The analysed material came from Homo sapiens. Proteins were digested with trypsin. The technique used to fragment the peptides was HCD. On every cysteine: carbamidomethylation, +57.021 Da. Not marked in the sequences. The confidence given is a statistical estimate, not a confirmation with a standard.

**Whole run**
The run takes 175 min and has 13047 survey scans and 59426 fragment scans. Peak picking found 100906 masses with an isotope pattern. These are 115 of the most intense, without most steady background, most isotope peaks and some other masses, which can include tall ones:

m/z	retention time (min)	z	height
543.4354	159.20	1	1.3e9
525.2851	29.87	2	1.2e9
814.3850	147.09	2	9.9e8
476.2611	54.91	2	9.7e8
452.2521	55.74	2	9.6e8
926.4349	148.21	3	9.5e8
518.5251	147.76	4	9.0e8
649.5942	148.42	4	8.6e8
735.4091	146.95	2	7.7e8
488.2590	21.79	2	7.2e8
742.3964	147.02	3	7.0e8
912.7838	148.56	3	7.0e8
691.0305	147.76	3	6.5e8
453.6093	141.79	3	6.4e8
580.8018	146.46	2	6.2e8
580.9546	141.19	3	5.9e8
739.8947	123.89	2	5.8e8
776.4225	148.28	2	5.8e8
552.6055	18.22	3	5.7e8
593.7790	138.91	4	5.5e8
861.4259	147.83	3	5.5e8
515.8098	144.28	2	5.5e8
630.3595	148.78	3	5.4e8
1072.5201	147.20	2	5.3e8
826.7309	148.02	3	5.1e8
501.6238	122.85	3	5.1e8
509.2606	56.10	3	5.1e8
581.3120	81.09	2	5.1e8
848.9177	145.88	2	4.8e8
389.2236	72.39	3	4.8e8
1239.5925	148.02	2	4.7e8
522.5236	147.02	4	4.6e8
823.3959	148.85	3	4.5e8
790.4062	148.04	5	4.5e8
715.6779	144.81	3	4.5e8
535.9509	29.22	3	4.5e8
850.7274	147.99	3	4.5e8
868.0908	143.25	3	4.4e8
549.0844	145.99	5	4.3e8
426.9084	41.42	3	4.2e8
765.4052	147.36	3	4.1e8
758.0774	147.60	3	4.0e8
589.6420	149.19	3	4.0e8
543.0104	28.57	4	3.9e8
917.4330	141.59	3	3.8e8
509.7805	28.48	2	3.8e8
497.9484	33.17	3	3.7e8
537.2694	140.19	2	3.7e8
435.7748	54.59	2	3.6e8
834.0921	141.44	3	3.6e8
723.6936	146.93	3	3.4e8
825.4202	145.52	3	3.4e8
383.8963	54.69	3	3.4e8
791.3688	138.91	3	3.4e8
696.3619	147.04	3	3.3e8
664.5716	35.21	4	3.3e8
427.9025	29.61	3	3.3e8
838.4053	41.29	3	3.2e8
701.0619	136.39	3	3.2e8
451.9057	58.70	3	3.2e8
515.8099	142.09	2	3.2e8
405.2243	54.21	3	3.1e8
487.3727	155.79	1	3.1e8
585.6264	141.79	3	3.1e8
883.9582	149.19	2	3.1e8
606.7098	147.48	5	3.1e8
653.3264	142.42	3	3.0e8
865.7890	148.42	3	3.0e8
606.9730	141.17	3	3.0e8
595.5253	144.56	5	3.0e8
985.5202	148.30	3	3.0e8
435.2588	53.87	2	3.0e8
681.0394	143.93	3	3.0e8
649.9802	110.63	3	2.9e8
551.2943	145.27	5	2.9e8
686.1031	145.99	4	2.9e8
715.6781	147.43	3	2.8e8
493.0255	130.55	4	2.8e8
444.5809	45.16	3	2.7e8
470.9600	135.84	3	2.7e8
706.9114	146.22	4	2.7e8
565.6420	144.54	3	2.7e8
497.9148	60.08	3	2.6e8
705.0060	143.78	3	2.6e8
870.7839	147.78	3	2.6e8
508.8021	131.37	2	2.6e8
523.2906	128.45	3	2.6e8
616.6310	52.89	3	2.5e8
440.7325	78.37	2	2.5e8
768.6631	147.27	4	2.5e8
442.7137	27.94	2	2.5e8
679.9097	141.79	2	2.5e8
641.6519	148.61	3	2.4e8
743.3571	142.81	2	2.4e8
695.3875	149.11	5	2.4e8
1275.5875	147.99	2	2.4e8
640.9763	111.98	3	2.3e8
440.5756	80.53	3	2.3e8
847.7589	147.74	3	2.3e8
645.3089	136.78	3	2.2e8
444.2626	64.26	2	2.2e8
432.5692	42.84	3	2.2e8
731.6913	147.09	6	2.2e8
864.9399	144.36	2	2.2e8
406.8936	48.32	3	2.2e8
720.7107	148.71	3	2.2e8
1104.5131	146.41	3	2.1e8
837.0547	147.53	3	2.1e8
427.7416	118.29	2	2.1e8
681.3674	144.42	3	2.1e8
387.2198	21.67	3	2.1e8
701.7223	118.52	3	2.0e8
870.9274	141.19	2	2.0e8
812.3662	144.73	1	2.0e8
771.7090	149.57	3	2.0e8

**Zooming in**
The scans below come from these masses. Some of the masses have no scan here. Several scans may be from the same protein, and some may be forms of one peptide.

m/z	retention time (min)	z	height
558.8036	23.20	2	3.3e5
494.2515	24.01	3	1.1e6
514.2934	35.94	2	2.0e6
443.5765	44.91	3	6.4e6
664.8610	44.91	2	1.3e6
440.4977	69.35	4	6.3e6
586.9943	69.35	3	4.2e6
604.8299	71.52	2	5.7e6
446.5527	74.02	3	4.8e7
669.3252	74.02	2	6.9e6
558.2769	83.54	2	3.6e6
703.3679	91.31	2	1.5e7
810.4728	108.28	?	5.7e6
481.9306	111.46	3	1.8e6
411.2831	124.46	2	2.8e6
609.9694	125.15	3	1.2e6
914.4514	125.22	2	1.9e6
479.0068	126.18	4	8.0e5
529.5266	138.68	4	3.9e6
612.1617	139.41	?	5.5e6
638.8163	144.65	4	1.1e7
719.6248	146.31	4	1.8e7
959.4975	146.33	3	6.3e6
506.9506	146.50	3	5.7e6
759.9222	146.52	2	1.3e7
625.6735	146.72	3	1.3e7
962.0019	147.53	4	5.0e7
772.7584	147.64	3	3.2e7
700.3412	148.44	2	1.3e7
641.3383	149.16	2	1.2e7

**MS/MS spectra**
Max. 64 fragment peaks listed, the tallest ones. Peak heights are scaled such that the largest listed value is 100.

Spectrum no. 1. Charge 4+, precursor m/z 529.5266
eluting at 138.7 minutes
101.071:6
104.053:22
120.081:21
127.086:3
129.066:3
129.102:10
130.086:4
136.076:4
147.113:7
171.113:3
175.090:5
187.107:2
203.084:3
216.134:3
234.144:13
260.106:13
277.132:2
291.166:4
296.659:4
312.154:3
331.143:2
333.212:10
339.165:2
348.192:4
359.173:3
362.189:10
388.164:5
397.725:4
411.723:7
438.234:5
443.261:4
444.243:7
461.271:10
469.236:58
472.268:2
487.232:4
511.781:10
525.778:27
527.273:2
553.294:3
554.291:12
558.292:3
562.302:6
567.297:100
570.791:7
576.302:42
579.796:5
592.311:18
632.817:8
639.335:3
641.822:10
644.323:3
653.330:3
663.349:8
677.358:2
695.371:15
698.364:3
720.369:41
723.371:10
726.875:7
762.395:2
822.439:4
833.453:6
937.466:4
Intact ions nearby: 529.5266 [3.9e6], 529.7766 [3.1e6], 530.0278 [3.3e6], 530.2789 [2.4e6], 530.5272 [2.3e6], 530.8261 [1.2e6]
Ions assigned:
  147.11 y_1 +K
  234.14 y_2 +S
  333.21 y_3 +V
  461.27 y_4 +Q
  592.31 y_5 +M
  296.66 y_5²⁺
  663.35 y_6 +A
  720.37 y_7 +G
  833.45 y_8 +L
  203.08 b_2 +AM
  472.27 b_4 +IR
  723.37 b_7 +GGH
  362.19 b_7²⁺
  822.44 b_8 +V
  411.72 b_8²⁺
  937.47 b_9 +D
  469.24 b_9²⁺
  525.78 b_10²⁺ +L
  576.30 b_11²⁺ +T
  641.82 b_12²⁺ +M
  698.36 b_13²⁺ +L
  726.88 b_14²⁺ +G
  762.40 b_15²⁺ +A
  129.10 y_1-H2O
  130.09 y_1-NH3
  216.13 y_2-H2O
  443.26 y_4-H2O
  444.24 y_4-NH3
  567.30 b_11-H2O²⁺
  632.82 b_12-H2O²⁺
  175.09 a_2
  695.37 a_7
  129.07 internal GA
  171.11 internal LG
  187.11 internal VS
  260.11 internal MQ
  331.14 internal AMQ
  359.17 internal MQV
  388.16 internal GAMQ
  101.07 immonium Q
  104.05 immonium M
Rank 1: AMIRGGHVDLTMLGAMQVSK (confidence 99%)
Protein: Succinyl-CoA:3-ketoacid coenzyme A transferase 1, mitochondrial (OXCT1, P55809)

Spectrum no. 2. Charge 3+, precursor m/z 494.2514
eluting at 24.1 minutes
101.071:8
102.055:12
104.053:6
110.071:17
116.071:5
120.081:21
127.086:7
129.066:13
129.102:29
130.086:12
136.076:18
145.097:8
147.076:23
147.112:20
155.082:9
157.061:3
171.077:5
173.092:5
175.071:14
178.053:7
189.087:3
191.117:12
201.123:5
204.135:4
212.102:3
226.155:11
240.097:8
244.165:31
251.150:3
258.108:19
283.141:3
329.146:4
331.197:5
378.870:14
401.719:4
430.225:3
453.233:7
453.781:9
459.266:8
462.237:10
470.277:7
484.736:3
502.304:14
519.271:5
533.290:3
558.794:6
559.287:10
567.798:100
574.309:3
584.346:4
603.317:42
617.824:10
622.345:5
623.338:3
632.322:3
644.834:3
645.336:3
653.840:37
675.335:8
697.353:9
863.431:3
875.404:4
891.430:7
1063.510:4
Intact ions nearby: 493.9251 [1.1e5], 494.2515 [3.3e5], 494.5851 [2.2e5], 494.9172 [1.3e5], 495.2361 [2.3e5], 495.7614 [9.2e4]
Ions assigned:
  147.11 y_1 +K
  244.17 y_2 +P
  331.20 y_3 +S
  533.29 y_5 +TT
  519.27 y_9²⁺
  567.80 y_10²⁺ +P
  603.32 y_11²⁺ +A
  653.84 y_12²⁺ +T
  697.35 y_13²⁺ +S
  175.07 b_2 +SS
  129.10 y_1-H2O
  130.09 y_1-NH3
  226.16 y_2-H2O
  558.79 y_10-H2O²⁺
  559.29 y_10-NH3²⁺
  644.83 y_12-H2O²⁺
  157.06 b_2-H2O
  258.11 b_3-H2O
  329.15 b_4-H2O
  147.08 a_2
  145.10 internal TA-CO
  155.08 internal TA-H2O
  171.08 internal ST-H2O
  173.09 internal TA
  189.09 internal ST
  120.08 immonium F
  645.34 y_12-H2O²⁺ 13C
Rank 1: SSTAPSRNFTTSPK (confidence 99%)
Protein: Ubiquitin carboxyl-terminal hydrolase 4 (USP4, Q13107)

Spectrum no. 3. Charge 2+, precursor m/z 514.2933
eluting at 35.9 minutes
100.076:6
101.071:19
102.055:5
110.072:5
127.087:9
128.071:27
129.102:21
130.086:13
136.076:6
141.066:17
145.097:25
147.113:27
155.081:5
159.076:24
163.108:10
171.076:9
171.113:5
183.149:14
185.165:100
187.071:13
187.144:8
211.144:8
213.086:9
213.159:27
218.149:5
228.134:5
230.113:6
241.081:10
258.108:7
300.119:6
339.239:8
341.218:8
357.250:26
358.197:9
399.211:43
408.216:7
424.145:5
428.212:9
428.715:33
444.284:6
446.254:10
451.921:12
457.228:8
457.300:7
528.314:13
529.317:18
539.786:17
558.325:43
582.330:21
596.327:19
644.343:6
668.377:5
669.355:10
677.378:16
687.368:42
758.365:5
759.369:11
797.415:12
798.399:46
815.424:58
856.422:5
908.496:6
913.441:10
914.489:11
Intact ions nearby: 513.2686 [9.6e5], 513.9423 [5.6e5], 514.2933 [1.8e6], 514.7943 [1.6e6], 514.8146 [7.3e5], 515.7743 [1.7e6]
Ions assigned:
  147.11 y_1 +K
  357.25 y_3 +PI
  444.28 y_4 +S
  558.33 y_6 +GG
  687.37 y_7 +E
  815.42 y_8 +Q
  408.22 y_8²⁺
  914.49 y_9 +V
  213.16 b_2 +LV
  341.22 b_3 +Q
  129.10 y_1-H2O
  130.09 y_1-NH3
  339.24 y_3-H2O
  669.36 y_7-H2O
  797.42 y_8-H2O
  798.40 y_8-NH3
  399.21 y_8-H2O²⁺
  185.17 a_2
  159.08 internal EG-CO
  183.15 internal PI-CO
  187.07 internal EG
  211.14 internal PI
  228.13 internal VQ
  230.11 internal QE-CO
  258.11 internal QE
  101.07 immonium Q
  102.06 immonium E
Rank 1: LVQEGGSPIK (confidence 99%)
Protein: Succinyl-CoA:3-ketoacid coenzyme A transferase 1, mitochondrial (OXCT1, P55809)

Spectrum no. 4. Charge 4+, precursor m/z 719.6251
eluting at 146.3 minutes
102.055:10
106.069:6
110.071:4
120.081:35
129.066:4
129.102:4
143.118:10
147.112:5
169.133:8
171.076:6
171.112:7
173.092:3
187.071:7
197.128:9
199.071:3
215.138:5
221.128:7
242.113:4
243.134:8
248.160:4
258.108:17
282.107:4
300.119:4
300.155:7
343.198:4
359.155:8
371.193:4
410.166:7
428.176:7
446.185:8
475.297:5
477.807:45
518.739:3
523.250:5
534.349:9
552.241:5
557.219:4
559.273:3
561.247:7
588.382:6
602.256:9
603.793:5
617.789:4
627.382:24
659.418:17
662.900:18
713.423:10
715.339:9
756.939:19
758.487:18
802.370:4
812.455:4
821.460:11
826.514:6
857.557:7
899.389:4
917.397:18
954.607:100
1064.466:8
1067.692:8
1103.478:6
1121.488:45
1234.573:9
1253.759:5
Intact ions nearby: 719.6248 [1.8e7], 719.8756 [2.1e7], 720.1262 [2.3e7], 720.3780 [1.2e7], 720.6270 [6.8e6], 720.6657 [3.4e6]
Ions assigned:
  147.11 y_1 +K
  475.30 y_4 +RTA
  588.38 y_5 +I
  659.42 y_6 +A
  758.49 y_7 +V
  857.56 y_8 +V
  954.61 y_9 +P
  477.81 y_9²⁺
  1067.69 y_10 +I
  534.35 y_10²⁺
  1253.76 y_12 +GE
  627.38 y_12²⁺
  662.90 y_13²⁺ +A
  713.42 y_14²⁺ +T
  756.94 y_15²⁺ +S
  821.46 y_16²⁺ +E
  602.26 b_5
  715.34 b_6 +L
  802.37 b_7 +S
  917.40 b_8 +D
  1064.47 b_9 +F
  1121.49 b_10 +G
  561.25 b_10²⁺
  1234.57 b_11 +L
  617.79 b_11²⁺
  129.10 y_1-H2O
  812.46 y_16-H2O²⁺
  899.39 b_8-H2O
  1103.48 b_10-H2O
  552.24 b_10-H2O²⁺
  221.13 a_2
  129.07 internal AG
  143.12 internal GL-CO
  169.13 internal PV-CO
  171.11 internal GL
  173.09 internal TA
  187.07 internal GE
  197.13 internal PV
  215.14 internal EL-CO
  243.13 internal EL
  258.11 internal AGE
  300.16 internal GLE
  359.16 internal TAGE
  371.19 internal AGEI
  102.06 immonium E
  110.07 immonium H
  120.08 immonium F
Rank 1: TFSHELSDFGLESTAGEIPVVAIRTAK (confidence 99%)
Protein: Protein disulfide-isomerase A3 (PDIA3, P30101)

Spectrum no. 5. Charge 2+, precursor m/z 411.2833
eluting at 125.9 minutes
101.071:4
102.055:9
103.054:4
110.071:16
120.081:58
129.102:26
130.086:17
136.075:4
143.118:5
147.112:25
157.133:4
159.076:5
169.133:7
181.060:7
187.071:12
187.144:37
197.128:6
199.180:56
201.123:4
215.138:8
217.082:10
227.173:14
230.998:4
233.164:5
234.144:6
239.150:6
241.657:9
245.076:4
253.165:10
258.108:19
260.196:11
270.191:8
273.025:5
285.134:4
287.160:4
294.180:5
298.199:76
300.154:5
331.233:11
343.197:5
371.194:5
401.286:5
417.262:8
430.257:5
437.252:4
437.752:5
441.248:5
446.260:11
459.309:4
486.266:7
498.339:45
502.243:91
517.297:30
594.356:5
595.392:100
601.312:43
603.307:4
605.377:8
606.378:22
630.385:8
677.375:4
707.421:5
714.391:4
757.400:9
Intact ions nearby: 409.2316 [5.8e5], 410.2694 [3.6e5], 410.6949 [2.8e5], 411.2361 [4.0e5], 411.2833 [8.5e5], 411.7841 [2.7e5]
Ions assigned:
  147.11 y_1 +K
  260.20 y_2 +L
  595.39 y_5 +VVH
  298.20 y_5²⁺
  227.17 b_2 +IL
  129.10 y_1-H2O
  130.09 y_1-NH3
  199.18 a_2
  110.07 immonium H
Rank 1: ILVVHLK (confidence 35%)
Protein: Ubiquitin carboxyl-terminal hydrolase 4 (USP4, Q13107), if the peptide is right

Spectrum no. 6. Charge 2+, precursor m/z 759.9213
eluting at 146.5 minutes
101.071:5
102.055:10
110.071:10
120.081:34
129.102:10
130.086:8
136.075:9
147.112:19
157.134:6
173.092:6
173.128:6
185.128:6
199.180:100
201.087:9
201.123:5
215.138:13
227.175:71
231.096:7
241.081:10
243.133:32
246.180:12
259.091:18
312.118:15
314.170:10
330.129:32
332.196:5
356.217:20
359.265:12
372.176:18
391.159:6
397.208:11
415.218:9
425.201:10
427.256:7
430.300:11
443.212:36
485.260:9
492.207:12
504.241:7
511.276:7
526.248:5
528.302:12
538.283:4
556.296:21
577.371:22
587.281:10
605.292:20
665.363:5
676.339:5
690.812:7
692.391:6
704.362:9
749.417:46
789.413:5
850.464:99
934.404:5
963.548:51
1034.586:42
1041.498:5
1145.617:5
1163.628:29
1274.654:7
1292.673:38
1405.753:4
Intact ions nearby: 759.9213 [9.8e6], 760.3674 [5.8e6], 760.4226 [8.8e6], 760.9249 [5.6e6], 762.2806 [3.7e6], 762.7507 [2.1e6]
Ions assigned:
  147.11 y_1 +K
  246.18 y_2 +V
  359.27 y_3 +L
  430.30 y_4 +A
  577.37 y_5 +F
  692.39 y_6 +D
  749.42 y_7 +G
  850.46 y_8 +T
  963.55 y_9 +I
  1034.59 y_10 +A
  1163.63 y_11 +E
  1292.67 y_12 +E
  1405.75 y_13 +L
  227.18 b_2 +IL
  356.22 b_3 +E
  485.26 b_4 +E
  556.30 b_5 +A
  129.10 y_1-H2O
  130.09 y_1-NH3
  1145.62 y_11-H2O
  1274.65 y_12-H2O
  538.28 b_5-H2O
  199.18 a_2
  528.30 a_5
  157.13 internal AI-CO
  173.09 internal EA-CO
  185.13 internal AI
  201.09 internal EA
  215.14 internal IT
  231.10 internal EE-CO
  241.08 internal EE-H2O
  243.13 internal LE
  259.09 internal EE
  312.12 internal EEA-H2O
  314.17 internal EAI
  330.13 internal EEA
  332.20 internal FAL
  372.18 internal LEE
  391.16 internal GDFA
  415.22 internal EAIT
  443.21 internal LEEA
  102.06 immonium E
  120.08 immonium F
Rank 1: ILEEAITGDFALVK (confidence 99%)
Protein: Succinyl-CoA:3-ketoacid coenzyme A transferase 1, mitochondrial (OXCT1, P55809)

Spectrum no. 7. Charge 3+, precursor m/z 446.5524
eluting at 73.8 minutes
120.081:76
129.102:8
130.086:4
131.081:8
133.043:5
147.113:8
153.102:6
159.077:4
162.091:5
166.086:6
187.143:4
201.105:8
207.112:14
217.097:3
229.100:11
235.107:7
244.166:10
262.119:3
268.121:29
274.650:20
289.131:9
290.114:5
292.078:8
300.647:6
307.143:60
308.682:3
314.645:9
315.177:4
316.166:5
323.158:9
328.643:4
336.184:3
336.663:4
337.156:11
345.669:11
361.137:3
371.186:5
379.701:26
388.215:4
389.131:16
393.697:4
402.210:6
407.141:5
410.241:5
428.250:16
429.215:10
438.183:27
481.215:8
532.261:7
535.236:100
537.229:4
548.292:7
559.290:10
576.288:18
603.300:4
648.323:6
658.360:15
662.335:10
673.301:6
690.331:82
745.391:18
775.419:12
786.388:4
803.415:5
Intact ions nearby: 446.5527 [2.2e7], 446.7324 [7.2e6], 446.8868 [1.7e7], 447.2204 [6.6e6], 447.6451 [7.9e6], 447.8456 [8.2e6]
Ions assigned:
  147.11 y_1 +K
  307.14 y_2 +C
  438.18 y_3 +M
  535.24 y_4 +P
  268.12 y_4²⁺
  648.32 y_5 +L
  159.08 b_2 +SA
  315.18 b_3 +R
  429.22 b_4 +N
  576.29 b_5 +F
  690.33 b_6 +N
  345.67 b_6²⁺
  803.42 b_7 +L
  402.21 b_7²⁺
  129.10 y_1-H2O
  130.09 y_1-NH3
  289.13 y_2-H2O
  290.11 y_2-NH3
  673.30 b_6-NH3
  336.66 b_6-H2O²⁺
  337.16 b_6-NH3²⁺
  786.39 b_7-NH3
  393.70 b_7-NH3²⁺
  131.08 a_2
  548.29 a_5
  662.34 a_6
  775.42 a_7
  201.11 internal PM-CO
  229.10 internal PM
  262.12 internal NF
  292.08 internal MC
  389.13 internal PMC
  532.26 internal RNFN
  120.08 immonium F
  133.04 immonium C(cam)
Rank 1: SARNFNLPMCK (confidence 99%)
Protein: Succinyl-CoA:3-ketoacid coenzyme A transferase 1, mitochondrial (OXCT1, P55809)

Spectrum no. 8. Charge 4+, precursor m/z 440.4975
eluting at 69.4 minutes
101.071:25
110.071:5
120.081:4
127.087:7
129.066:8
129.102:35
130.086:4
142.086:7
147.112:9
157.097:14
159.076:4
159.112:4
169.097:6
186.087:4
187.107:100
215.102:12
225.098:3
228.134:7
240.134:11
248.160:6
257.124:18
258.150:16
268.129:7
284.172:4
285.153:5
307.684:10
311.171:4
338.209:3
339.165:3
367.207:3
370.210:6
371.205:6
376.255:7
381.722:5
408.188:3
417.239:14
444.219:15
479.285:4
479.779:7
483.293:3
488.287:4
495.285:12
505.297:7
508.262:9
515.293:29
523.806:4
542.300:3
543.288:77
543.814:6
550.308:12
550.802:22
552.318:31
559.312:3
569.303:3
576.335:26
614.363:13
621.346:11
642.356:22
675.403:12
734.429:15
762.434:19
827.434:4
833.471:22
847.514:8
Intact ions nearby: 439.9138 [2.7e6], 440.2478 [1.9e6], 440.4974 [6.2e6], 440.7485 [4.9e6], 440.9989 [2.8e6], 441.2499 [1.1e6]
Ions assigned:
  147.11 y_1 +K
  248.16 y_2 +T
  376.26 y_3 +K
  505.30 y_4 +E
  576.34 y_5 +A
  675.40 y_6 +V
  338.21 y_6²⁺
  762.43 y_7 +S
  381.72 y_7²⁺
  833.47 y_8 +A
  417.24 y_8²⁺
  495.29 y_10²⁺ +GV
  559.31 y_11²⁺ +Q
  444.22 b_4
  543.29 b_5 +V
  642.36 b_6 +V
  827.43 b_8 +QG
  129.10 y_1-H2O
  130.09 y_1-NH3
  550.31 y_11-H2O²⁺
  550.80 y_11-NH3²⁺
  515.29 a_5
  614.36 a_6
  228.13 internal GVA
  285.15 internal VQG
  101.07 immonium Q
Rank 1: TREGVVQGVASVAEKTK (confidence 99%)
Protein: Beta-synuclein (SNCB, Q16143)
Apparently also in the isolation window: DVGAQILLHSHK/3 at m/z 439.91, with b_2 215.10, y_2 284.17, y_3 371.21, y_4 508.26, y_5 621.35, y_6 734.43, y_7 847.51

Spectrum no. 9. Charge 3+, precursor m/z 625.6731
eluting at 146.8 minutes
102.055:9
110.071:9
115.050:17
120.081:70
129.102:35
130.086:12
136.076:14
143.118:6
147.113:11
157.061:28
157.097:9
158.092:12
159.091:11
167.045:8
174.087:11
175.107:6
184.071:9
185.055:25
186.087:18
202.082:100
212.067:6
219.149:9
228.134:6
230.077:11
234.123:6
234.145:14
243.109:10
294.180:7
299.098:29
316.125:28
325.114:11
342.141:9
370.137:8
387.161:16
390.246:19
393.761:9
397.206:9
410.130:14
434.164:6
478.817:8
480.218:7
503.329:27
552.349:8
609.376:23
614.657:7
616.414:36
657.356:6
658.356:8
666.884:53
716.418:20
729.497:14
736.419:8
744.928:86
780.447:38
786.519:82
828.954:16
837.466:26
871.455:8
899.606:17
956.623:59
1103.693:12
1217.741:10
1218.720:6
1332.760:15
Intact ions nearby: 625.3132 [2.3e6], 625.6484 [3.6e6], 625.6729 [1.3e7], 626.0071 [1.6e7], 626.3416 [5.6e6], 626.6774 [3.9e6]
Ions assigned:
  147.11 y_1 +K
  234.15 y_2 +S
  390.25 y_3 +R
  503.33 y_4 +L
  616.41 y_5 +L
  729.50 y_6 +L
  786.52 y_7 +G
  393.76 y_7²⁺
  899.61 y_8 +L
  956.62 y_9 +G
  478.82 y_9²⁺
  1103.69 y_10 +F
  552.35 y_10²⁺
  1217.74 y_11 +N
  609.38 y_11²⁺
  1332.76 y_12 +D
  666.88 y_12²⁺
  716.42 y_13²⁺ +V
  744.93 y_14²⁺ +G
  780.45 y_15²⁺ +A
  837.47 y_16²⁺ +N
  202.08 b_2 +SN
  316.13 b_3 +N
  387.16 b_4 +A
  129.10 y_1-H2O
  130.09 y_1-NH3
  736.42 y_14-NH3²⁺
  828.95 y_16-NH3²⁺
  184.07 b_2-H2O
  185.06 b_2-NH3
  299.10 b_3-NH3
  370.14 b_4-NH3
  174.09 a_2
  157.10 internal GV
  158.09 internal NA-CO
  186.09 internal NA
  228.13 internal AGV
  230.08 internal DN
  243.11 internal NAG
  434.16 internal DNFG
  120.08 immonium F
Rank 1: SNNAGVDNFGLGLLLRSK (confidence 99%)
Protein: Succinyl-CoA:3-ketoacid coenzyme A transferase 1, mitochondrial (OXCT1, P55809)

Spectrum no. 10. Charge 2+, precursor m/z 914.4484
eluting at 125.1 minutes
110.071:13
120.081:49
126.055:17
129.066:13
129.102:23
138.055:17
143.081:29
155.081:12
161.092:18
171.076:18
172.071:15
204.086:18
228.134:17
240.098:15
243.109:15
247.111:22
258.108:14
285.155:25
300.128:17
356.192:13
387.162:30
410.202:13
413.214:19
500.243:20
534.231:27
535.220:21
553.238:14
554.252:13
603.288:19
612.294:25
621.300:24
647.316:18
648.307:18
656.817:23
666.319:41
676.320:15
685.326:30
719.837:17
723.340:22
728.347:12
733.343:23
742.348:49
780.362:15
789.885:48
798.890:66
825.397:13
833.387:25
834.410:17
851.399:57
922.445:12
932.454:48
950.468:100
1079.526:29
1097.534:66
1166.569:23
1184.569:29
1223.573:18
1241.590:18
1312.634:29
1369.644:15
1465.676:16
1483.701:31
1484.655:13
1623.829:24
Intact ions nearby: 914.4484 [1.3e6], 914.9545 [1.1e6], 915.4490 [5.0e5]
Ions assigned:
  161.09 y_2 +AA
  258.11 b_2 +EQ
  553.24 b_5 +ASH
  666.32 b_6 +L
  723.34 b_7 +G
  780.36 b_8 +G
  851.40 b_9 +A
  950.47 b_10 +V
  1097.53 b_11 +F
  1184.57 b_12 +S
  1241.59 b_13 +G
  621.30 b_13²⁺
  1312.63 b_14 +A
  656.82 b_14²⁺
  1369.64 b_15 +G
  685.33 b_15²⁺
  1483.70 b_16 +N
  742.35 b_16²⁺
  798.89 b_17²⁺ +I
  834.41 b_18²⁺ +A
  143.08 y_2-H2O
  240.10 b_2-H2O
  535.22 b_5-H2O
  648.31 b_6-H2O
  833.39 b_9-H2O
  932.45 b_10-H2O
  1079.53 b_11-H2O
  1223.57 b_13-H2O
  612.29 b_13-H2O²⁺
  676.32 b_15-H2O²⁺
  1465.68 b_16-H2O
  733.34 b_16-H2O²⁺
  789.89 b_17-H2O²⁺
  825.40 b_18-H2O²⁺
  129.07 internal GA
  172.07 internal GN
  228.13 internal NI
  243.11 internal AGN
  285.16 internal GNI
  300.13 internal GAGN
  356.19 internal AGNI
  110.07 immonium H
  120.08 immonium F
Rank 1: EQASHLGGAVFSGAGNIAAA (confidence 99%)
Protein: Beta-synuclein (SNCB, Q16143)

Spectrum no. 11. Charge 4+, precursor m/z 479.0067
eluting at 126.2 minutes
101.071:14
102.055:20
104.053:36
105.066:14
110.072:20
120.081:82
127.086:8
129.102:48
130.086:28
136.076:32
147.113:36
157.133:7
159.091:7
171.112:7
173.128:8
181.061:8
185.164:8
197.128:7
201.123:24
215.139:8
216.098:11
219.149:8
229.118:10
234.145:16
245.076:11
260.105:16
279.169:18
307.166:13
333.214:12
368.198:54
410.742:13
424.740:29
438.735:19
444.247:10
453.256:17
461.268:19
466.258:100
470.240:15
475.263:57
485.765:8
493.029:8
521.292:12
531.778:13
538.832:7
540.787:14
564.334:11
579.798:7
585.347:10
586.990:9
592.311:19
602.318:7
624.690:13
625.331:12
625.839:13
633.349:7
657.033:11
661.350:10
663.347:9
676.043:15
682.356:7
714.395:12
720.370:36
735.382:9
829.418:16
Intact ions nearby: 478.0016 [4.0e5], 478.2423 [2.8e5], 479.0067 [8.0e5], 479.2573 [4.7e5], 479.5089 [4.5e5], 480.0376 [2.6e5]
Relative to scan 1, this peptide measures about 202.08 Da lighter. Recurring here: that scan's y_1, y_2, y_3, y_4, y_5, y_6 and y_7. Moved by the same mass, divided by the ion's charge: that scan's b_7 to 521.29 (b_5 here), b_9 to 735.38 (b_7 here), b_9²⁺ to 368.20 (b_7²⁺ here), b_10²⁺ to 424.74 (b_8²⁺ here), b_11²⁺ to 475.26 (b_9²⁺ here).
Ions assigned:
  147.11 y_1 +K
  234.15 y_2 +S
  333.21 y_3 +V
  461.27 y_4 +Q
  592.31 y_5 +M
  663.35 y_6 +A
  720.37 y_7 +G
  521.29 b_5
  735.38 b_7 +VD
  368.20 b_7²⁺
  424.74 b_8²⁺ +L
  475.26 b_9²⁺ +T
  540.79 b_10²⁺ +M
  625.84 b_12²⁺ +LG
  661.35 b_13²⁺ +A
  129.10 y_1-H2O
  130.09 y_1-NH3
  444.25 y_4-NH3
  127.09 b_2-NH3²⁺
  466.26 b_9-H2O²⁺
  531.78 b_10-H2O²⁺
  171.11 internal LG
  197.13 internal LT-H2O
  201.12 internal DL-CO
  215.14 internal LT
  229.12 internal DL
  260.11 internal MQ
  101.07 immonium Q
  104.05 immonium M
  110.07 immonium H
Rank 1: IRGGHVDLTMLGAMQVSK (confidence 99%)
Protein: Succinyl-CoA:3-ketoacid coenzyme A transferase 1, mitochondrial (OXCT1, P55809)

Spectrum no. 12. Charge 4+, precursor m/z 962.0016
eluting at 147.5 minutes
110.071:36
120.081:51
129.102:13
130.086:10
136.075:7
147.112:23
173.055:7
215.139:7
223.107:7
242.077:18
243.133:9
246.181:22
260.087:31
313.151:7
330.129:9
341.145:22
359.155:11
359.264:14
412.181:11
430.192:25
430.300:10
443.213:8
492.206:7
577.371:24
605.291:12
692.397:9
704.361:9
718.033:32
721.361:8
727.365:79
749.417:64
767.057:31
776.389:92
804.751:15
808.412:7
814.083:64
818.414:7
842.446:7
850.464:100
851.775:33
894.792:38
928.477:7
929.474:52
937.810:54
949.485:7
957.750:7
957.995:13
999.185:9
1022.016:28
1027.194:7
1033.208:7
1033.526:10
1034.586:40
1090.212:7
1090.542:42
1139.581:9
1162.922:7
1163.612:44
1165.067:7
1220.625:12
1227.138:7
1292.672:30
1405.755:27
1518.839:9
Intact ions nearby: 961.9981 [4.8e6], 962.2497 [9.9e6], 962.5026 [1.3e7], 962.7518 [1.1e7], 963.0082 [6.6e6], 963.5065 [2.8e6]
Compared with scan 6, this peptide measures about 2326.15 Da heavier. Recurring here: that scan's y_4, y_5, y_6, y_7, y_8, y_10, y_12 and y_13.
Ions assigned:
  147.11 y_1 +K
  246.18 y_2 +V
  359.26 y_3 +L
  430.30 y_4 +A
  577.37 y_5 +F
  692.40 y_6 +D
  749.42 y_7 +G
  850.46 y_8 +T
  1034.59 y_10 +AI
  1292.67 y_12 +EE
  1405.76 y_13 +L
  1518.84 y_14 +I
  173.06 b_2 +DG
  260.09 b_3 +S
  359.16 b_4 +V
  430.19 b_5 +A
  929.47 b_17²⁺
  1022.02 b_19²⁺ +GQ
  1090.54 b_20²⁺ +H
  727.37 b_20³⁺
  776.39 b_21³⁺ +F
  1220.63 b_22²⁺ +I
  814.08 b_22³⁺
  851.78 b_23³⁺ +L
  894.79 b_24³⁺ +E
  937.81 b_25³⁺ +E
  999.19 b_27³⁺ +AI
  1090.21 b_30³⁺ +TGD
  1162.92 b_32³⁺ +FA
  129.10 y_1-H2O
  130.09 y_1-NH3
  242.08 b_3-H2O
  341.15 b_4-H2O
  412.18 b_5-H2O
  957.75 p-NH3⁴⁺
  215.14 internal IT
  243.13 internal LE
  330.13 internal EEA
  443.21 internal LEEA
  110.07 immonium H
  120.08 immonium F
  958.00 p-NH3⁴⁺ 13C
Rank 1: DGSVAIASKPREVREFN(deam)GQHFILEEAITGDFALVK (confidence 70%) or DGSVAIASKPR(cit)EVREFNGQHFILEEAITGDFALVK (confidence 10%)
Localization is not certain.
Protein: Succinyl-CoA:3-ketoacid coenzyme A transferase 1, mitochondrial (OXCT1, P55809), if the peptide is right

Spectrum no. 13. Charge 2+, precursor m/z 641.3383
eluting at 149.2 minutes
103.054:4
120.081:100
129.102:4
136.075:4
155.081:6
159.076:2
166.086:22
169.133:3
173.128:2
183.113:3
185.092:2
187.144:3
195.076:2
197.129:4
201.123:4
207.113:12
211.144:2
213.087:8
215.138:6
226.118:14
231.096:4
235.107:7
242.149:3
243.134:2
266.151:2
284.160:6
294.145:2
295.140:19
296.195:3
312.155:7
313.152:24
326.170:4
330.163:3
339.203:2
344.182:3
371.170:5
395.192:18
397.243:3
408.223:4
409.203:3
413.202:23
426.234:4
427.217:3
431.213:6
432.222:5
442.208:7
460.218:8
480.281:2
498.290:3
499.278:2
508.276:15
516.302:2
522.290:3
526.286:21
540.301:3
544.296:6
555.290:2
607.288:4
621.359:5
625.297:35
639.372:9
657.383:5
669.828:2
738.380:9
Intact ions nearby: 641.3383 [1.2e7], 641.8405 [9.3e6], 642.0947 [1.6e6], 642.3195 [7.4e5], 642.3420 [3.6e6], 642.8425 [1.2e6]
Ions assigned:
  166.09 y_1 +F
  313.15 y_2 +F
  625.30 y_6
  738.38 y_7 +L
  231.10 b_2 +ET
  330.16 b_3 +V
  431.21 b_4 +T
  544.30 b_5 +I
  657.38 b_6 +L
  607.29 y_6-H2O
  213.09 b_2-H2O
  312.16 b_3-H2O
  413.20 b_4-H2O
  526.29 b_5-H2O
  639.37 b_6-H2O
  516.30 a_5
  155.08 internal PG
  159.08 internal AS
  173.13 internal TV-CO
  183.11 internal TV-H2O
  187.14 internal TI-CO
  197.13 internal TI-H2O
  201.12 internal TV
  207.11 internal SF-CO
  211.14 internal LP
  215.14 internal TI
  226.12 internal PGA
  235.11 internal SF
  339.20 internal LPGA
  460.22 internal PGASF
  120.08 immonium F
Rank 1: ETVTILPGASFF (confidence 99%)
Protein: Succinyl-CoA:3-ketoacid coenzyme A transferase 1, mitochondrial (OXCT1, P55809)

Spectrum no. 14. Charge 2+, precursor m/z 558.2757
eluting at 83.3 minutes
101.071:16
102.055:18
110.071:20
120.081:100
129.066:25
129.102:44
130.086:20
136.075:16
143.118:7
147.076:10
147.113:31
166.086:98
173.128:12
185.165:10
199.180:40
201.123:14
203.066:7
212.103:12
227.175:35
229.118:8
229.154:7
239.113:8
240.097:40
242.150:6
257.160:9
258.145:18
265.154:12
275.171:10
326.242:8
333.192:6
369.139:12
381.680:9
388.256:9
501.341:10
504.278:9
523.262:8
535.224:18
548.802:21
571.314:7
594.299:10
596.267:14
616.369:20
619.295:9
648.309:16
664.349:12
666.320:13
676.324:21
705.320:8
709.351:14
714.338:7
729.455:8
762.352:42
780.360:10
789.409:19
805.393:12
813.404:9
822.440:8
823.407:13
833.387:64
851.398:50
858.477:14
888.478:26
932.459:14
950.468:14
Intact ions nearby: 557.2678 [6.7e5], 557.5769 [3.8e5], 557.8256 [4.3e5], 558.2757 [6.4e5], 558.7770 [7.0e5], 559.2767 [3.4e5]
Against scan 10, the neutral mass is about 712.35 Da lighter. The peaks in common include that scan's b_6, b_8, b_9 and b_10.
Ions assigned:
  166.09 y_1 +F
  265.15 y_2 +V
  666.32 b_6
  780.36 b_8 +GG
  851.40 b_9 +A
  950.47 b_10 +V
  240.10 b_2-H2O
  535.22 b_5-H2O
  648.31 b_6-H2O
  762.35 b_8-H2O
  381.68 b_8-H2O²⁺
  833.39 b_9-H2O
  932.46 b_10-H2O
  102.06 a_1
  823.41 a_9
  129.07 internal GA
  101.07 immonium Q
  110.07 immonium H
  120.08 immonium F
Rank 1: EQASHLGGAVF (confidence 80%)
Protein: Beta-synuclein (SNCB, Q16143), if the peptide is right

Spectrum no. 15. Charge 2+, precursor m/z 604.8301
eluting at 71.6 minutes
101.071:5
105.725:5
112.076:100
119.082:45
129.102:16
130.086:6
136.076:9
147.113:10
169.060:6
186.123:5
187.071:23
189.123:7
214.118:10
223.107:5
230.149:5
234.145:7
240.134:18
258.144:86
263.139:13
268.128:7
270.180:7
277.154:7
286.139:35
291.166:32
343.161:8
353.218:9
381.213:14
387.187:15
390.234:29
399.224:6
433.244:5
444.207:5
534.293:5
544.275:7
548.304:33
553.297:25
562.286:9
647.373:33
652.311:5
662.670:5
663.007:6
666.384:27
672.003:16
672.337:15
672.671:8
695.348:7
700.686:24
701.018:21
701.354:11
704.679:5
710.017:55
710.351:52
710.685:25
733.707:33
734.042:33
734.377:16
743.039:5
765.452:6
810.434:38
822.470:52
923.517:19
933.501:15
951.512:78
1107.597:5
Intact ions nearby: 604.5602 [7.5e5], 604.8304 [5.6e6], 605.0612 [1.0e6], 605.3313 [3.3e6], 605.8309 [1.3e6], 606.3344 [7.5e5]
Ions assigned:
  647.37 y_6
  810.43 y_7 +Y
  923.52 y_8 +L
  187.07 b_2 +EG
  286.14 b_3 +V
  399.22 b_4 +L
  562.29 b_5 +Y
  933.50 b_9
  169.06 b_2-H2O
  268.13 b_3-H2O
  381.21 b_4-H2O
  544.28 b_5-H2O
  258.14 a_3
  534.29 a_5
  270.18 internal GVL
  433.24 internal GVLY
  136.08 immonium Y
Rank 1: EGVLYVGSKTR (confidence 90%)
Protein: Beta-synuclein (SNCB, Q16143)

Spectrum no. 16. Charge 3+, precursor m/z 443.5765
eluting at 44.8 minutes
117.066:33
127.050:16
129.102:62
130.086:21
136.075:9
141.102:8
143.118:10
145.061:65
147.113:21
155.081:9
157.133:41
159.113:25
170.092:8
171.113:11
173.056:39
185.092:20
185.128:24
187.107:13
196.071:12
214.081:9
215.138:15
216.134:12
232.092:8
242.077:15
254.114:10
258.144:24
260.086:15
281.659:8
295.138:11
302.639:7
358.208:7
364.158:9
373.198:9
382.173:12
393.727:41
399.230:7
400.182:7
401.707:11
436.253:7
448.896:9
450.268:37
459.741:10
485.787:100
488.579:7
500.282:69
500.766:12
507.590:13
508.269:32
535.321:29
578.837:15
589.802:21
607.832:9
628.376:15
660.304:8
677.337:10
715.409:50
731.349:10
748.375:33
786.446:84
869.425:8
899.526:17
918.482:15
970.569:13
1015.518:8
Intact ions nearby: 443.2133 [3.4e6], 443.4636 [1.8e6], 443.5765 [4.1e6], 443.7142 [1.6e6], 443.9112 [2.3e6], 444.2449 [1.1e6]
Ions assigned:
  500.28 y_4
  628.38 y_5 +K
  715.41 y_6 +S
  358.21 y_6²⁺
  786.45 y_7 +A
  393.73 y_7²⁺
  899.53 y_8 +I
  450.27 y_8²⁺
  970.57 y_9 +A
  485.79 y_9²⁺
  535.32 y_10²⁺ +V
  578.84 y_11²⁺ +S
  173.06 b_2 +DG
  260.09 b_3 +S
  242.08 b_3-H2O
  145.06 a_2
  232.09 a_3
  143.12 internal VA-CO
  157.13 internal AI-CO
  159.11 internal SV-CO
  171.11 internal VA
  185.13 internal AI
  187.11 internal SV
  216.13 internal SK
  258.14 internal SVA
Rank 1: DGSVAIASKPREV (confidence 99%)
Protein: Succinyl-CoA:3-ketoacid coenzyme A transferase 1, mitochondrial (OXCT1, P55809)

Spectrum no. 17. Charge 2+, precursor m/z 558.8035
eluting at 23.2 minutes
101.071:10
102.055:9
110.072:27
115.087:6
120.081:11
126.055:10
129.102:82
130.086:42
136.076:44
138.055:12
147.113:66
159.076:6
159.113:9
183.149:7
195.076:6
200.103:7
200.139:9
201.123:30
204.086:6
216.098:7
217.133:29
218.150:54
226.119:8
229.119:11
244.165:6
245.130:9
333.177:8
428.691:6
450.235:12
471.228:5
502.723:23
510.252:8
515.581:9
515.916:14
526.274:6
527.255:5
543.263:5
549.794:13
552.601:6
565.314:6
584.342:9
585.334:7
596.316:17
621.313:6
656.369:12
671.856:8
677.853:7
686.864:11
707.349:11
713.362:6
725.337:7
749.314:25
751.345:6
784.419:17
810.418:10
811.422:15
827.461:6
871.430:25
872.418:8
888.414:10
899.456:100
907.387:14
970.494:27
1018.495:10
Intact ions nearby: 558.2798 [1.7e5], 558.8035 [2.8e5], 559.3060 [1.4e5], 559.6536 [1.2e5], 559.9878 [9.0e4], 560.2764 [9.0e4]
Ions assigned:
  147.11 y_1 +K
  218.15 y_2 +A
  333.18 y_3 +D
  585.33 b_5
  656.37 b_6 +A
  899.46 b_8 +QD
  450.24 b_8²⁺
  970.49 b_9 +A
  129.10 y_1-H2O
  130.09 y_1-NH3
  200.14 y_2-H2O
  201.12 y_2-NH3
  159.11 a_2
  549.79 p-H2O²⁺
  101.07 immonium Q
  102.06 immonium E
Rank 1: SVRELAQDAK (confidence 99%)
Protein: Inositol 1,4,5-trisphosphate-gated calcium channel ITPR1 (ITPR1, Q14643)

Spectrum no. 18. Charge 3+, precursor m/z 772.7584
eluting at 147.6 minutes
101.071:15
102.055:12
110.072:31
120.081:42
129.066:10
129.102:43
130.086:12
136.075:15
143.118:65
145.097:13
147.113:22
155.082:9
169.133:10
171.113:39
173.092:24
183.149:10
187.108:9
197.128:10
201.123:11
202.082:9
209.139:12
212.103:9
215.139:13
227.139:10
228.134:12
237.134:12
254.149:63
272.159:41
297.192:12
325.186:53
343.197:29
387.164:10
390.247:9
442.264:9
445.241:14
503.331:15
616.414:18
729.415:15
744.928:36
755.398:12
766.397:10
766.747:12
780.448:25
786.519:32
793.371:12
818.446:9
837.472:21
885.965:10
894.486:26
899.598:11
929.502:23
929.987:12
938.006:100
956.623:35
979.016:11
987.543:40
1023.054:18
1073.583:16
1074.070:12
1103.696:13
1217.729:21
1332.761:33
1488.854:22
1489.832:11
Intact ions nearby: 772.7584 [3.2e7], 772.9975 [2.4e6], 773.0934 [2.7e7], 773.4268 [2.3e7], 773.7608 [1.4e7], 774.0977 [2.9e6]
Relative to scan 9, this peptide measures about 441.26 Da heavier. Shared peaks include scan 9's y_8, y_9, y_10, y_11, y_12, y_14²⁺, y_15²⁺ and y_16²⁺.
Ions assigned:
  147.11 y_1 +K
  390.25 y_3 +RS
  503.33 y_4 +L
  616.41 y_5 +L
  786.52 y_7 +GL
  899.60 y_8 +L
  956.62 y_9 +G
  1103.70 y_10 +F
  1217.73 y_11 +N
  1332.76 y_12 +D
  1488.85 y_14 +GV
  744.93 y_14²⁺
  780.45 y_15²⁺ +A
  837.47 y_16²⁺ +N
  894.49 y_17²⁺ +N
  938.01 y_18²⁺ +S
  987.54 y_19²⁺ +V
  1023.05 y_20²⁺ +A
  1073.58 y_21²⁺ +T
  171.11 b_2 +GL
  272.16 b_3 +T
  343.20 b_4 +A
  442.26 b_5 +V
  129.10 y_1-H2O
  130.09 y_1-NH3
  929.50 y_18-NH3²⁺
  979.02 y_19-NH3²⁺
  254.15 b_3-H2O
  325.19 b_4-H2O
  143.12 a_2
  766.75 p-H2O³⁺
  101.07 internal AG-CO
  129.07 internal AG
  145.10 internal TA-CO
  155.08 internal TA-H2O
  173.09 internal TA
  187.11 internal VS
  197.13 internal LT-H2O
  202.08 internal SN
  215.14 internal LT
  228.13 internal AGV
  387.16 internal SNNA
  120.08 immonium F
Rank 1: GLTAVSNNAGVDNFGLGLLLRSK (confidence 99%)
Protein: Succinyl-CoA:3-ketoacid coenzyme A transferase 1, mitochondrial (OXCT1, P55809)

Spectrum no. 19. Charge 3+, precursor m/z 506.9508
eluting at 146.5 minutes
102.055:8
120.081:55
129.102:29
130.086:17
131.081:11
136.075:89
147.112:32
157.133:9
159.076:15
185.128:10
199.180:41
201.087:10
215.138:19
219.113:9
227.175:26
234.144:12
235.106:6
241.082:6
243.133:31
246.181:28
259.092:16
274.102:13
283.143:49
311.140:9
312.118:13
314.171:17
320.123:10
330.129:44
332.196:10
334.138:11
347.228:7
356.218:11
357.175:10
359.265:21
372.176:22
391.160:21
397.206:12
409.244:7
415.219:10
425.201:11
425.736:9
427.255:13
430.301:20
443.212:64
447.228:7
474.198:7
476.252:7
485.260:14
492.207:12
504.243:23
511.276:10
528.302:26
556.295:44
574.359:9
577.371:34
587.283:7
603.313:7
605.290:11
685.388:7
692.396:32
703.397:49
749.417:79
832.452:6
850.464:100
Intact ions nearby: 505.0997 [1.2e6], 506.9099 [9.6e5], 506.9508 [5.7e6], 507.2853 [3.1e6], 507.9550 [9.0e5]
Same neutral mass as scan 6, at another charge and at about the same time. The peaks in common include scan 6's y_1, y_2, y_3, y_4, y_5, y_6, y_7 and y_8.
Ions assigned:
  147.11 y_1 +K
  246.18 y_2 +V
  359.27 y_3 +L
  430.30 y_4 +A
  577.37 y_5 +F
  692.40 y_6 +D
  749.42 y_7 +G
  850.46 y_8 +T
  425.74 y_8²⁺
  227.18 b_2 +IL
  356.22 b_3 +E
  485.26 b_4 +E
  556.30 b_5 +A
  129.10 y_1-H2O
  130.09 y_1-NH3
  832.45 y_8-H2O
  199.18 a_2
  528.30 a_5
  131.08 internal TG-CO
  157.13 internal AI-CO
  159.08 internal TG
  185.13 internal AI
  201.09 internal EA
  215.14 internal IT
  219.11 internal FA
  241.08 internal EE-H2O
  243.13 internal LE
  259.09 internal EE
  274.10 internal TGD
  312.12 internal EEA-H2O
  314.17 internal EAI
  320.12 internal GDF
  330.13 internal EEA
  332.20 internal FAL
  334.14 internal DFA
  372.18 internal LEE
  391.16 internal GDFA
  415.22 internal EAIT
  443.21 internal LEEA
  102.06 immonium E
  120.08 immonium F
Rank 1: ILEEAITGDFALVK (confidence 99%)
Protein: Succinyl-CoA:3-ketoacid coenzyme A transferase 1, mitochondrial (OXCT1, P55809)

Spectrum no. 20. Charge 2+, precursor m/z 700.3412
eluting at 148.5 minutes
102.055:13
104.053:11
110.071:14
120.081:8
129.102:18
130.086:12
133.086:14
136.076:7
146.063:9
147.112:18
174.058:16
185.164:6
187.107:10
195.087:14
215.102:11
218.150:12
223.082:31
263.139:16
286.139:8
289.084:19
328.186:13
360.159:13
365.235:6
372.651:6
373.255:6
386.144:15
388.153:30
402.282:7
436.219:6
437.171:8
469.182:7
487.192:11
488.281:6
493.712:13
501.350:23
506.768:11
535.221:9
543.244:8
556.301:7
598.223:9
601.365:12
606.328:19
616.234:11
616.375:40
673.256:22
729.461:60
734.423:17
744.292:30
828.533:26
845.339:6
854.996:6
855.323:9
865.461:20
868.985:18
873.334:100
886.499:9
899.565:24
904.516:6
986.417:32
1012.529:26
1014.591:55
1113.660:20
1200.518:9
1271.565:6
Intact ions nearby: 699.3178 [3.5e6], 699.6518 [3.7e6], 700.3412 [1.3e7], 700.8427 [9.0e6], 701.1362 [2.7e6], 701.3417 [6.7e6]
Ions assigned:
  147.11 y_1 +K
  218.15 y_2 +A
  436.22 y_4 +SM
  606.33 y_6 +GL
  734.42 y_7 +K
  865.46 y_8 +M
  1012.53 y_9 +F
  506.77 y_9²⁺
  556.30 y_10²⁺ +V
  174.06 b_1 +(ac)-M
  289.08 b_2 +D
  388.15 b_3 +V
  535.22 b_4 +F
  129.10 y_1-H2O
  130.09 y_1-NH3
  146.06 a_1
  360.16 a_3
  104.05 immonium M
  120.08 immonium F
Rank 1: (ac)-MDVFMKGLSMAK (confidence 99%)
Protein: Beta-synuclein (SNCB, Q16143)

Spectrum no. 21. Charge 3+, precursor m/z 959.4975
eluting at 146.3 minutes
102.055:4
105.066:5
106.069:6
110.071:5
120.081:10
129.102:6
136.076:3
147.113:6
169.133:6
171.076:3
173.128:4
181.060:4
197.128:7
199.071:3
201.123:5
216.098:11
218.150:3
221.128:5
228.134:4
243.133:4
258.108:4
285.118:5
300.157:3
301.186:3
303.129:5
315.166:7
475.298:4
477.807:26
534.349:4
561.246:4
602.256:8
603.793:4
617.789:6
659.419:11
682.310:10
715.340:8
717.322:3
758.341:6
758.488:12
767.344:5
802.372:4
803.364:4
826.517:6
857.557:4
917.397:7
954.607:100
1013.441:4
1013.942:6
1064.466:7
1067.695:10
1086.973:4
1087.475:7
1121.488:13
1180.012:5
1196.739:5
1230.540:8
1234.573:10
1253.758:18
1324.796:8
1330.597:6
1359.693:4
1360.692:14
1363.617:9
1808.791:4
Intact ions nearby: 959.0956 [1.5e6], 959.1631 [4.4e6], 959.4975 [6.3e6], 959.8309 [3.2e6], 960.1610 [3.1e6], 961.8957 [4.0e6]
Ions assigned:
  147.11 y_1 +K
  218.15 y_2 +A
  475.30 y_4 +RT
  659.42 y_6 +AI
  758.49 y_7 +V
  857.56 y_8 +V
  954.61 y_9 +P
  477.81 y_9²⁺
  1067.70 y_10 +I
  534.35 y_10²⁺
  1196.74 y_11 +E
  1253.76 y_12 +G
  1324.80 y_13 +A
  602.26 b_5
  715.34 b_6 +L
  802.37 b_7 +S
  917.40 b_8 +D
  1064.47 b_9 +F
  1121.49 b_10 +G
  561.25 b_10²⁺
  1234.57 b_11 +L
  617.79 b_11²⁺
  1363.62 b_12 +E
  682.31 b_12²⁺
  1808.79 b_17
  129.10 y_1-H2O
  201.12 y_2-NH3
  301.19 y_3-H2O
  767.34 b_14-H2O²⁺
  221.13 a_2
  169.13 internal PV-CO
  197.13 internal PV
  243.13 internal EL
  258.11 internal AGE
  300.16 internal GLE
  102.06 immonium E
  110.07 immonium H
  120.08 immonium F
Rank 1: TFSHELSDFGLESTAGEIPVVAIRTAK isolated at M+1 (confidence 99%)
Protein: Protein disulfide-isomerase A3 (PDIA3, P30101)

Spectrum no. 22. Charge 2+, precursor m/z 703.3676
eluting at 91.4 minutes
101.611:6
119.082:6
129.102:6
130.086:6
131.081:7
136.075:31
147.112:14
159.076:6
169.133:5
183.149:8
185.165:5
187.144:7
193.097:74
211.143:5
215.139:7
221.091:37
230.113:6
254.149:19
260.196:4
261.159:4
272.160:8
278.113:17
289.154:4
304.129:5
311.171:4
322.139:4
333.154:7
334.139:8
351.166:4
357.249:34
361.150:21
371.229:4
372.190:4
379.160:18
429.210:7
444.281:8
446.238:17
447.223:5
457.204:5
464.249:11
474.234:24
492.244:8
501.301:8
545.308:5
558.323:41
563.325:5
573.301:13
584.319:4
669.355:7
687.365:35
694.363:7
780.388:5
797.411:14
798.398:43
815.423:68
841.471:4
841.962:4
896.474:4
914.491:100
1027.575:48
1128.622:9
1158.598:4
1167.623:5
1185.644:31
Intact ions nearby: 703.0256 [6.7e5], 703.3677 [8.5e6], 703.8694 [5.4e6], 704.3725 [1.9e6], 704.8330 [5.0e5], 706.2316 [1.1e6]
Relative to scan 3, this peptide measures about 378.15 Da heavier. Shared peaks include that scan's y_1, y_3, y_4, y_6, y_7, y_8 and y_9.
Ions assigned:
  147.11 y_1 +K
  260.20 y_2 +I
  357.25 y_3 +P
  444.28 y_4 +S
  501.30 y_5 +G
  558.32 y_6 +G
  687.37 y_7 +E
  815.42 y_8 +Q
  914.49 y_9 +V
  1027.58 y_10 +L
  1128.62 y_11 +T
  1185.64 y_12 +G
  221.09 b_2 +GY
  278.11 b_3 +G
  379.16 b_4 +T
  492.24 b_5 +L
  129.10 y_1-H2O
  130.09 y_1-NH3
  669.36 y_7-H2O
  797.41 y_8-H2O
  798.40 y_8-NH3
  896.47 y_9-H2O
  1167.62 y_12-H2O
  584.32 y_12-H2O²⁺
  361.15 b_4-H2O
  474.23 b_5-H2O
  573.30 b_6-H2O
  193.10 a_2
  351.17 a_4
  464.25 a_5
  694.36 p-H2O²⁺
  131.08 internal GT-CO
  159.08 internal GT
  183.15 internal PI-CO
  187.14 internal TL-CO
  211.14 internal PI
  215.14 internal TL
  254.15 internal GTL-H2O
  272.16 internal GTL
  304.13 internal YGT-H2O
  322.14 internal YGT
  371.23 internal GTLV
  136.08 immonium Y
Rank 1: GYGTLVQEGGSPIK (confidence 99%)
Protein: Succinyl-CoA:3-ketoacid coenzyme A transferase 1, mitochondrial (OXCT1, P55809)

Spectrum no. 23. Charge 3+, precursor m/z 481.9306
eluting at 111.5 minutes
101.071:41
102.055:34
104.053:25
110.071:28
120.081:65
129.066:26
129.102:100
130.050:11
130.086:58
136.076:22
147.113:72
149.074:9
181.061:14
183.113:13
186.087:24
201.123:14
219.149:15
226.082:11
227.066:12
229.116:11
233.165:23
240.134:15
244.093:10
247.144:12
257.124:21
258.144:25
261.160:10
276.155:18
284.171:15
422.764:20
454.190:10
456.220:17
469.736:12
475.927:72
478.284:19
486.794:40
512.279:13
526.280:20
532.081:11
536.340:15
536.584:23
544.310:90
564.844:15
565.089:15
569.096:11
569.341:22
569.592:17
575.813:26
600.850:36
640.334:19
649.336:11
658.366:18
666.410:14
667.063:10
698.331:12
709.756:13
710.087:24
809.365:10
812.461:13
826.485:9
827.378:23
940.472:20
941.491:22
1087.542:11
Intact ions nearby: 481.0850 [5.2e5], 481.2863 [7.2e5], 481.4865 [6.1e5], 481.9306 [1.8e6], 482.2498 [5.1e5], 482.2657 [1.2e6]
Ions assigned:
  147.11 y_1 +K
  276.16 y_2 +E
  422.76 y_7²⁺
  486.79 y_8²⁺ +Q
  544.31 y_9²⁺ +D
  600.85 y_10²⁺ +L
  658.37 y_11²⁺ +D
  244.09 b_2 +QD
  649.34 b_11²⁺
  129.10 y_1-H2O
  130.09 y_1-NH3
  258.14 y_2-H2O
  478.28 y_8-NH3²⁺
  226.08 b_2-H2O
  227.07 b_2-NH3
  454.19 b_4-H2O
  469.74 b_8-H2O²⁺
  526.28 b_9-H2O²⁺
  575.81 b_10-H2O²⁺
  640.33 b_11-H2O²⁺
  101.07 a_1
  475.93 p-H2O³⁺
  183.11 internal SI-H2O
  201.12 internal SI
  229.12 internal DL
  102.06 immonium E
Rank 1: QDLDQLRSIVEK (confidence 99%)
Protein: Inositol 1,4,5-trisphosphate-gated calcium channel ITPR1 (ITPR1, Q14643)

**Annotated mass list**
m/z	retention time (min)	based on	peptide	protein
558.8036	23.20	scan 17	SVRELAQDAK	ITPR1
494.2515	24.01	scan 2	SSTAPSRNFTTSPK	USP4
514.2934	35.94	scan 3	LVQEGGSPIK	OXCT1
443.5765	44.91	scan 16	DGSVAIASKPREV	OXCT1
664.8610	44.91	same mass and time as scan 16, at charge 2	DGSVAIASKPREV	OXCT1
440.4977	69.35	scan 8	TREGVVQGVASVAEKTK	SNCB
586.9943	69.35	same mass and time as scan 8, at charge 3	TREGVVQGVASVAEKTK	SNCB
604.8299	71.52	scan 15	EGVLYVGSKTR	SNCB
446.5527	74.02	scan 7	SARNFNLPMCK	OXCT1
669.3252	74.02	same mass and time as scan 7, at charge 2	SARNFNLPMCK	OXCT1
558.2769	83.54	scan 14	EQASHLGGAVF (uncertain)	SNCB, if the peptide is right
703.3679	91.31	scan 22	GYGTLVQEGGSPIK	OXCT1
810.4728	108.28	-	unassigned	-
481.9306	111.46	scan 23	QDLDQLRSIVEK	ITPR1
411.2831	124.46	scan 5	ILVVHLK (only a guess)	USP4, if the peptide is right
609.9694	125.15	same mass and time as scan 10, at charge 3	EQASHLGGAVFSGAGNIAAA	SNCB
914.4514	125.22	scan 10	EQASHLGGAVFSGAGNIAAA	SNCB
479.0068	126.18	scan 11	IRGGHVDLTMLGAMQVSK	OXCT1
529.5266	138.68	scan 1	AMIRGGHVDLTMLGAMQVSK	OXCT1
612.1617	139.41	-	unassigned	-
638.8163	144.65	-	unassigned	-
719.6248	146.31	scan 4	TFSHELSDFGLESTAGEIPVVAIRTAK	PDIA3
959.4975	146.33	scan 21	TFSHELSDFGLESTAGEIPVVAIRTAK isolated at M+1	PDIA3
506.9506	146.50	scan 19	ILEEAITGDFALVK	OXCT1
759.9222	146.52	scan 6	ILEEAITGDFALVK	OXCT1
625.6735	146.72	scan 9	SNNAGVDNFGLGLLLRSK	OXCT1
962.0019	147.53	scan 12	DGSVAIASKPREVREFN(deam)GQHFILEEAITGDFALVK (uncertain)	OXCT1, if the peptide is right
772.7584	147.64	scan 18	GLTAVSNNAGVDNFGLGLLLRSK	OXCT1
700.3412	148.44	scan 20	(ac)-MDVFMKGLSMAK	SNCB
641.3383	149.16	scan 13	ETVTILPGASFF	OXCT1

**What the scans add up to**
- Scans 1, 3, 6, 7, 9, 11, 13, 16, 18, 19 and 22: 10 peptides of Succinyl-CoA:3-ketoacid coenzyme A transferase 1, mitochondrial (OXCT1, P55809). These scans cover residues 84-106, 160-173, 177-189, 198-211, 226-236, 369-380 and 387-406 of its 520 residues. Scan 12 may belong here too.
- Scans 8, 10, 15 and 20: 4 peptides of Beta-synuclein (SNCB, Q16143). These scans cover residues 1-12 and 35-80 of its 134 residues. Scan 14 may belong here too.
- Scans 17 and 23: 2 peptides of Inositol 1,4,5-trisphosphate-gated calcium channel ITPR1 (ITPR1, Q14643). These scans cover residues 712-721 and 1127-1138 of its 2758 residues.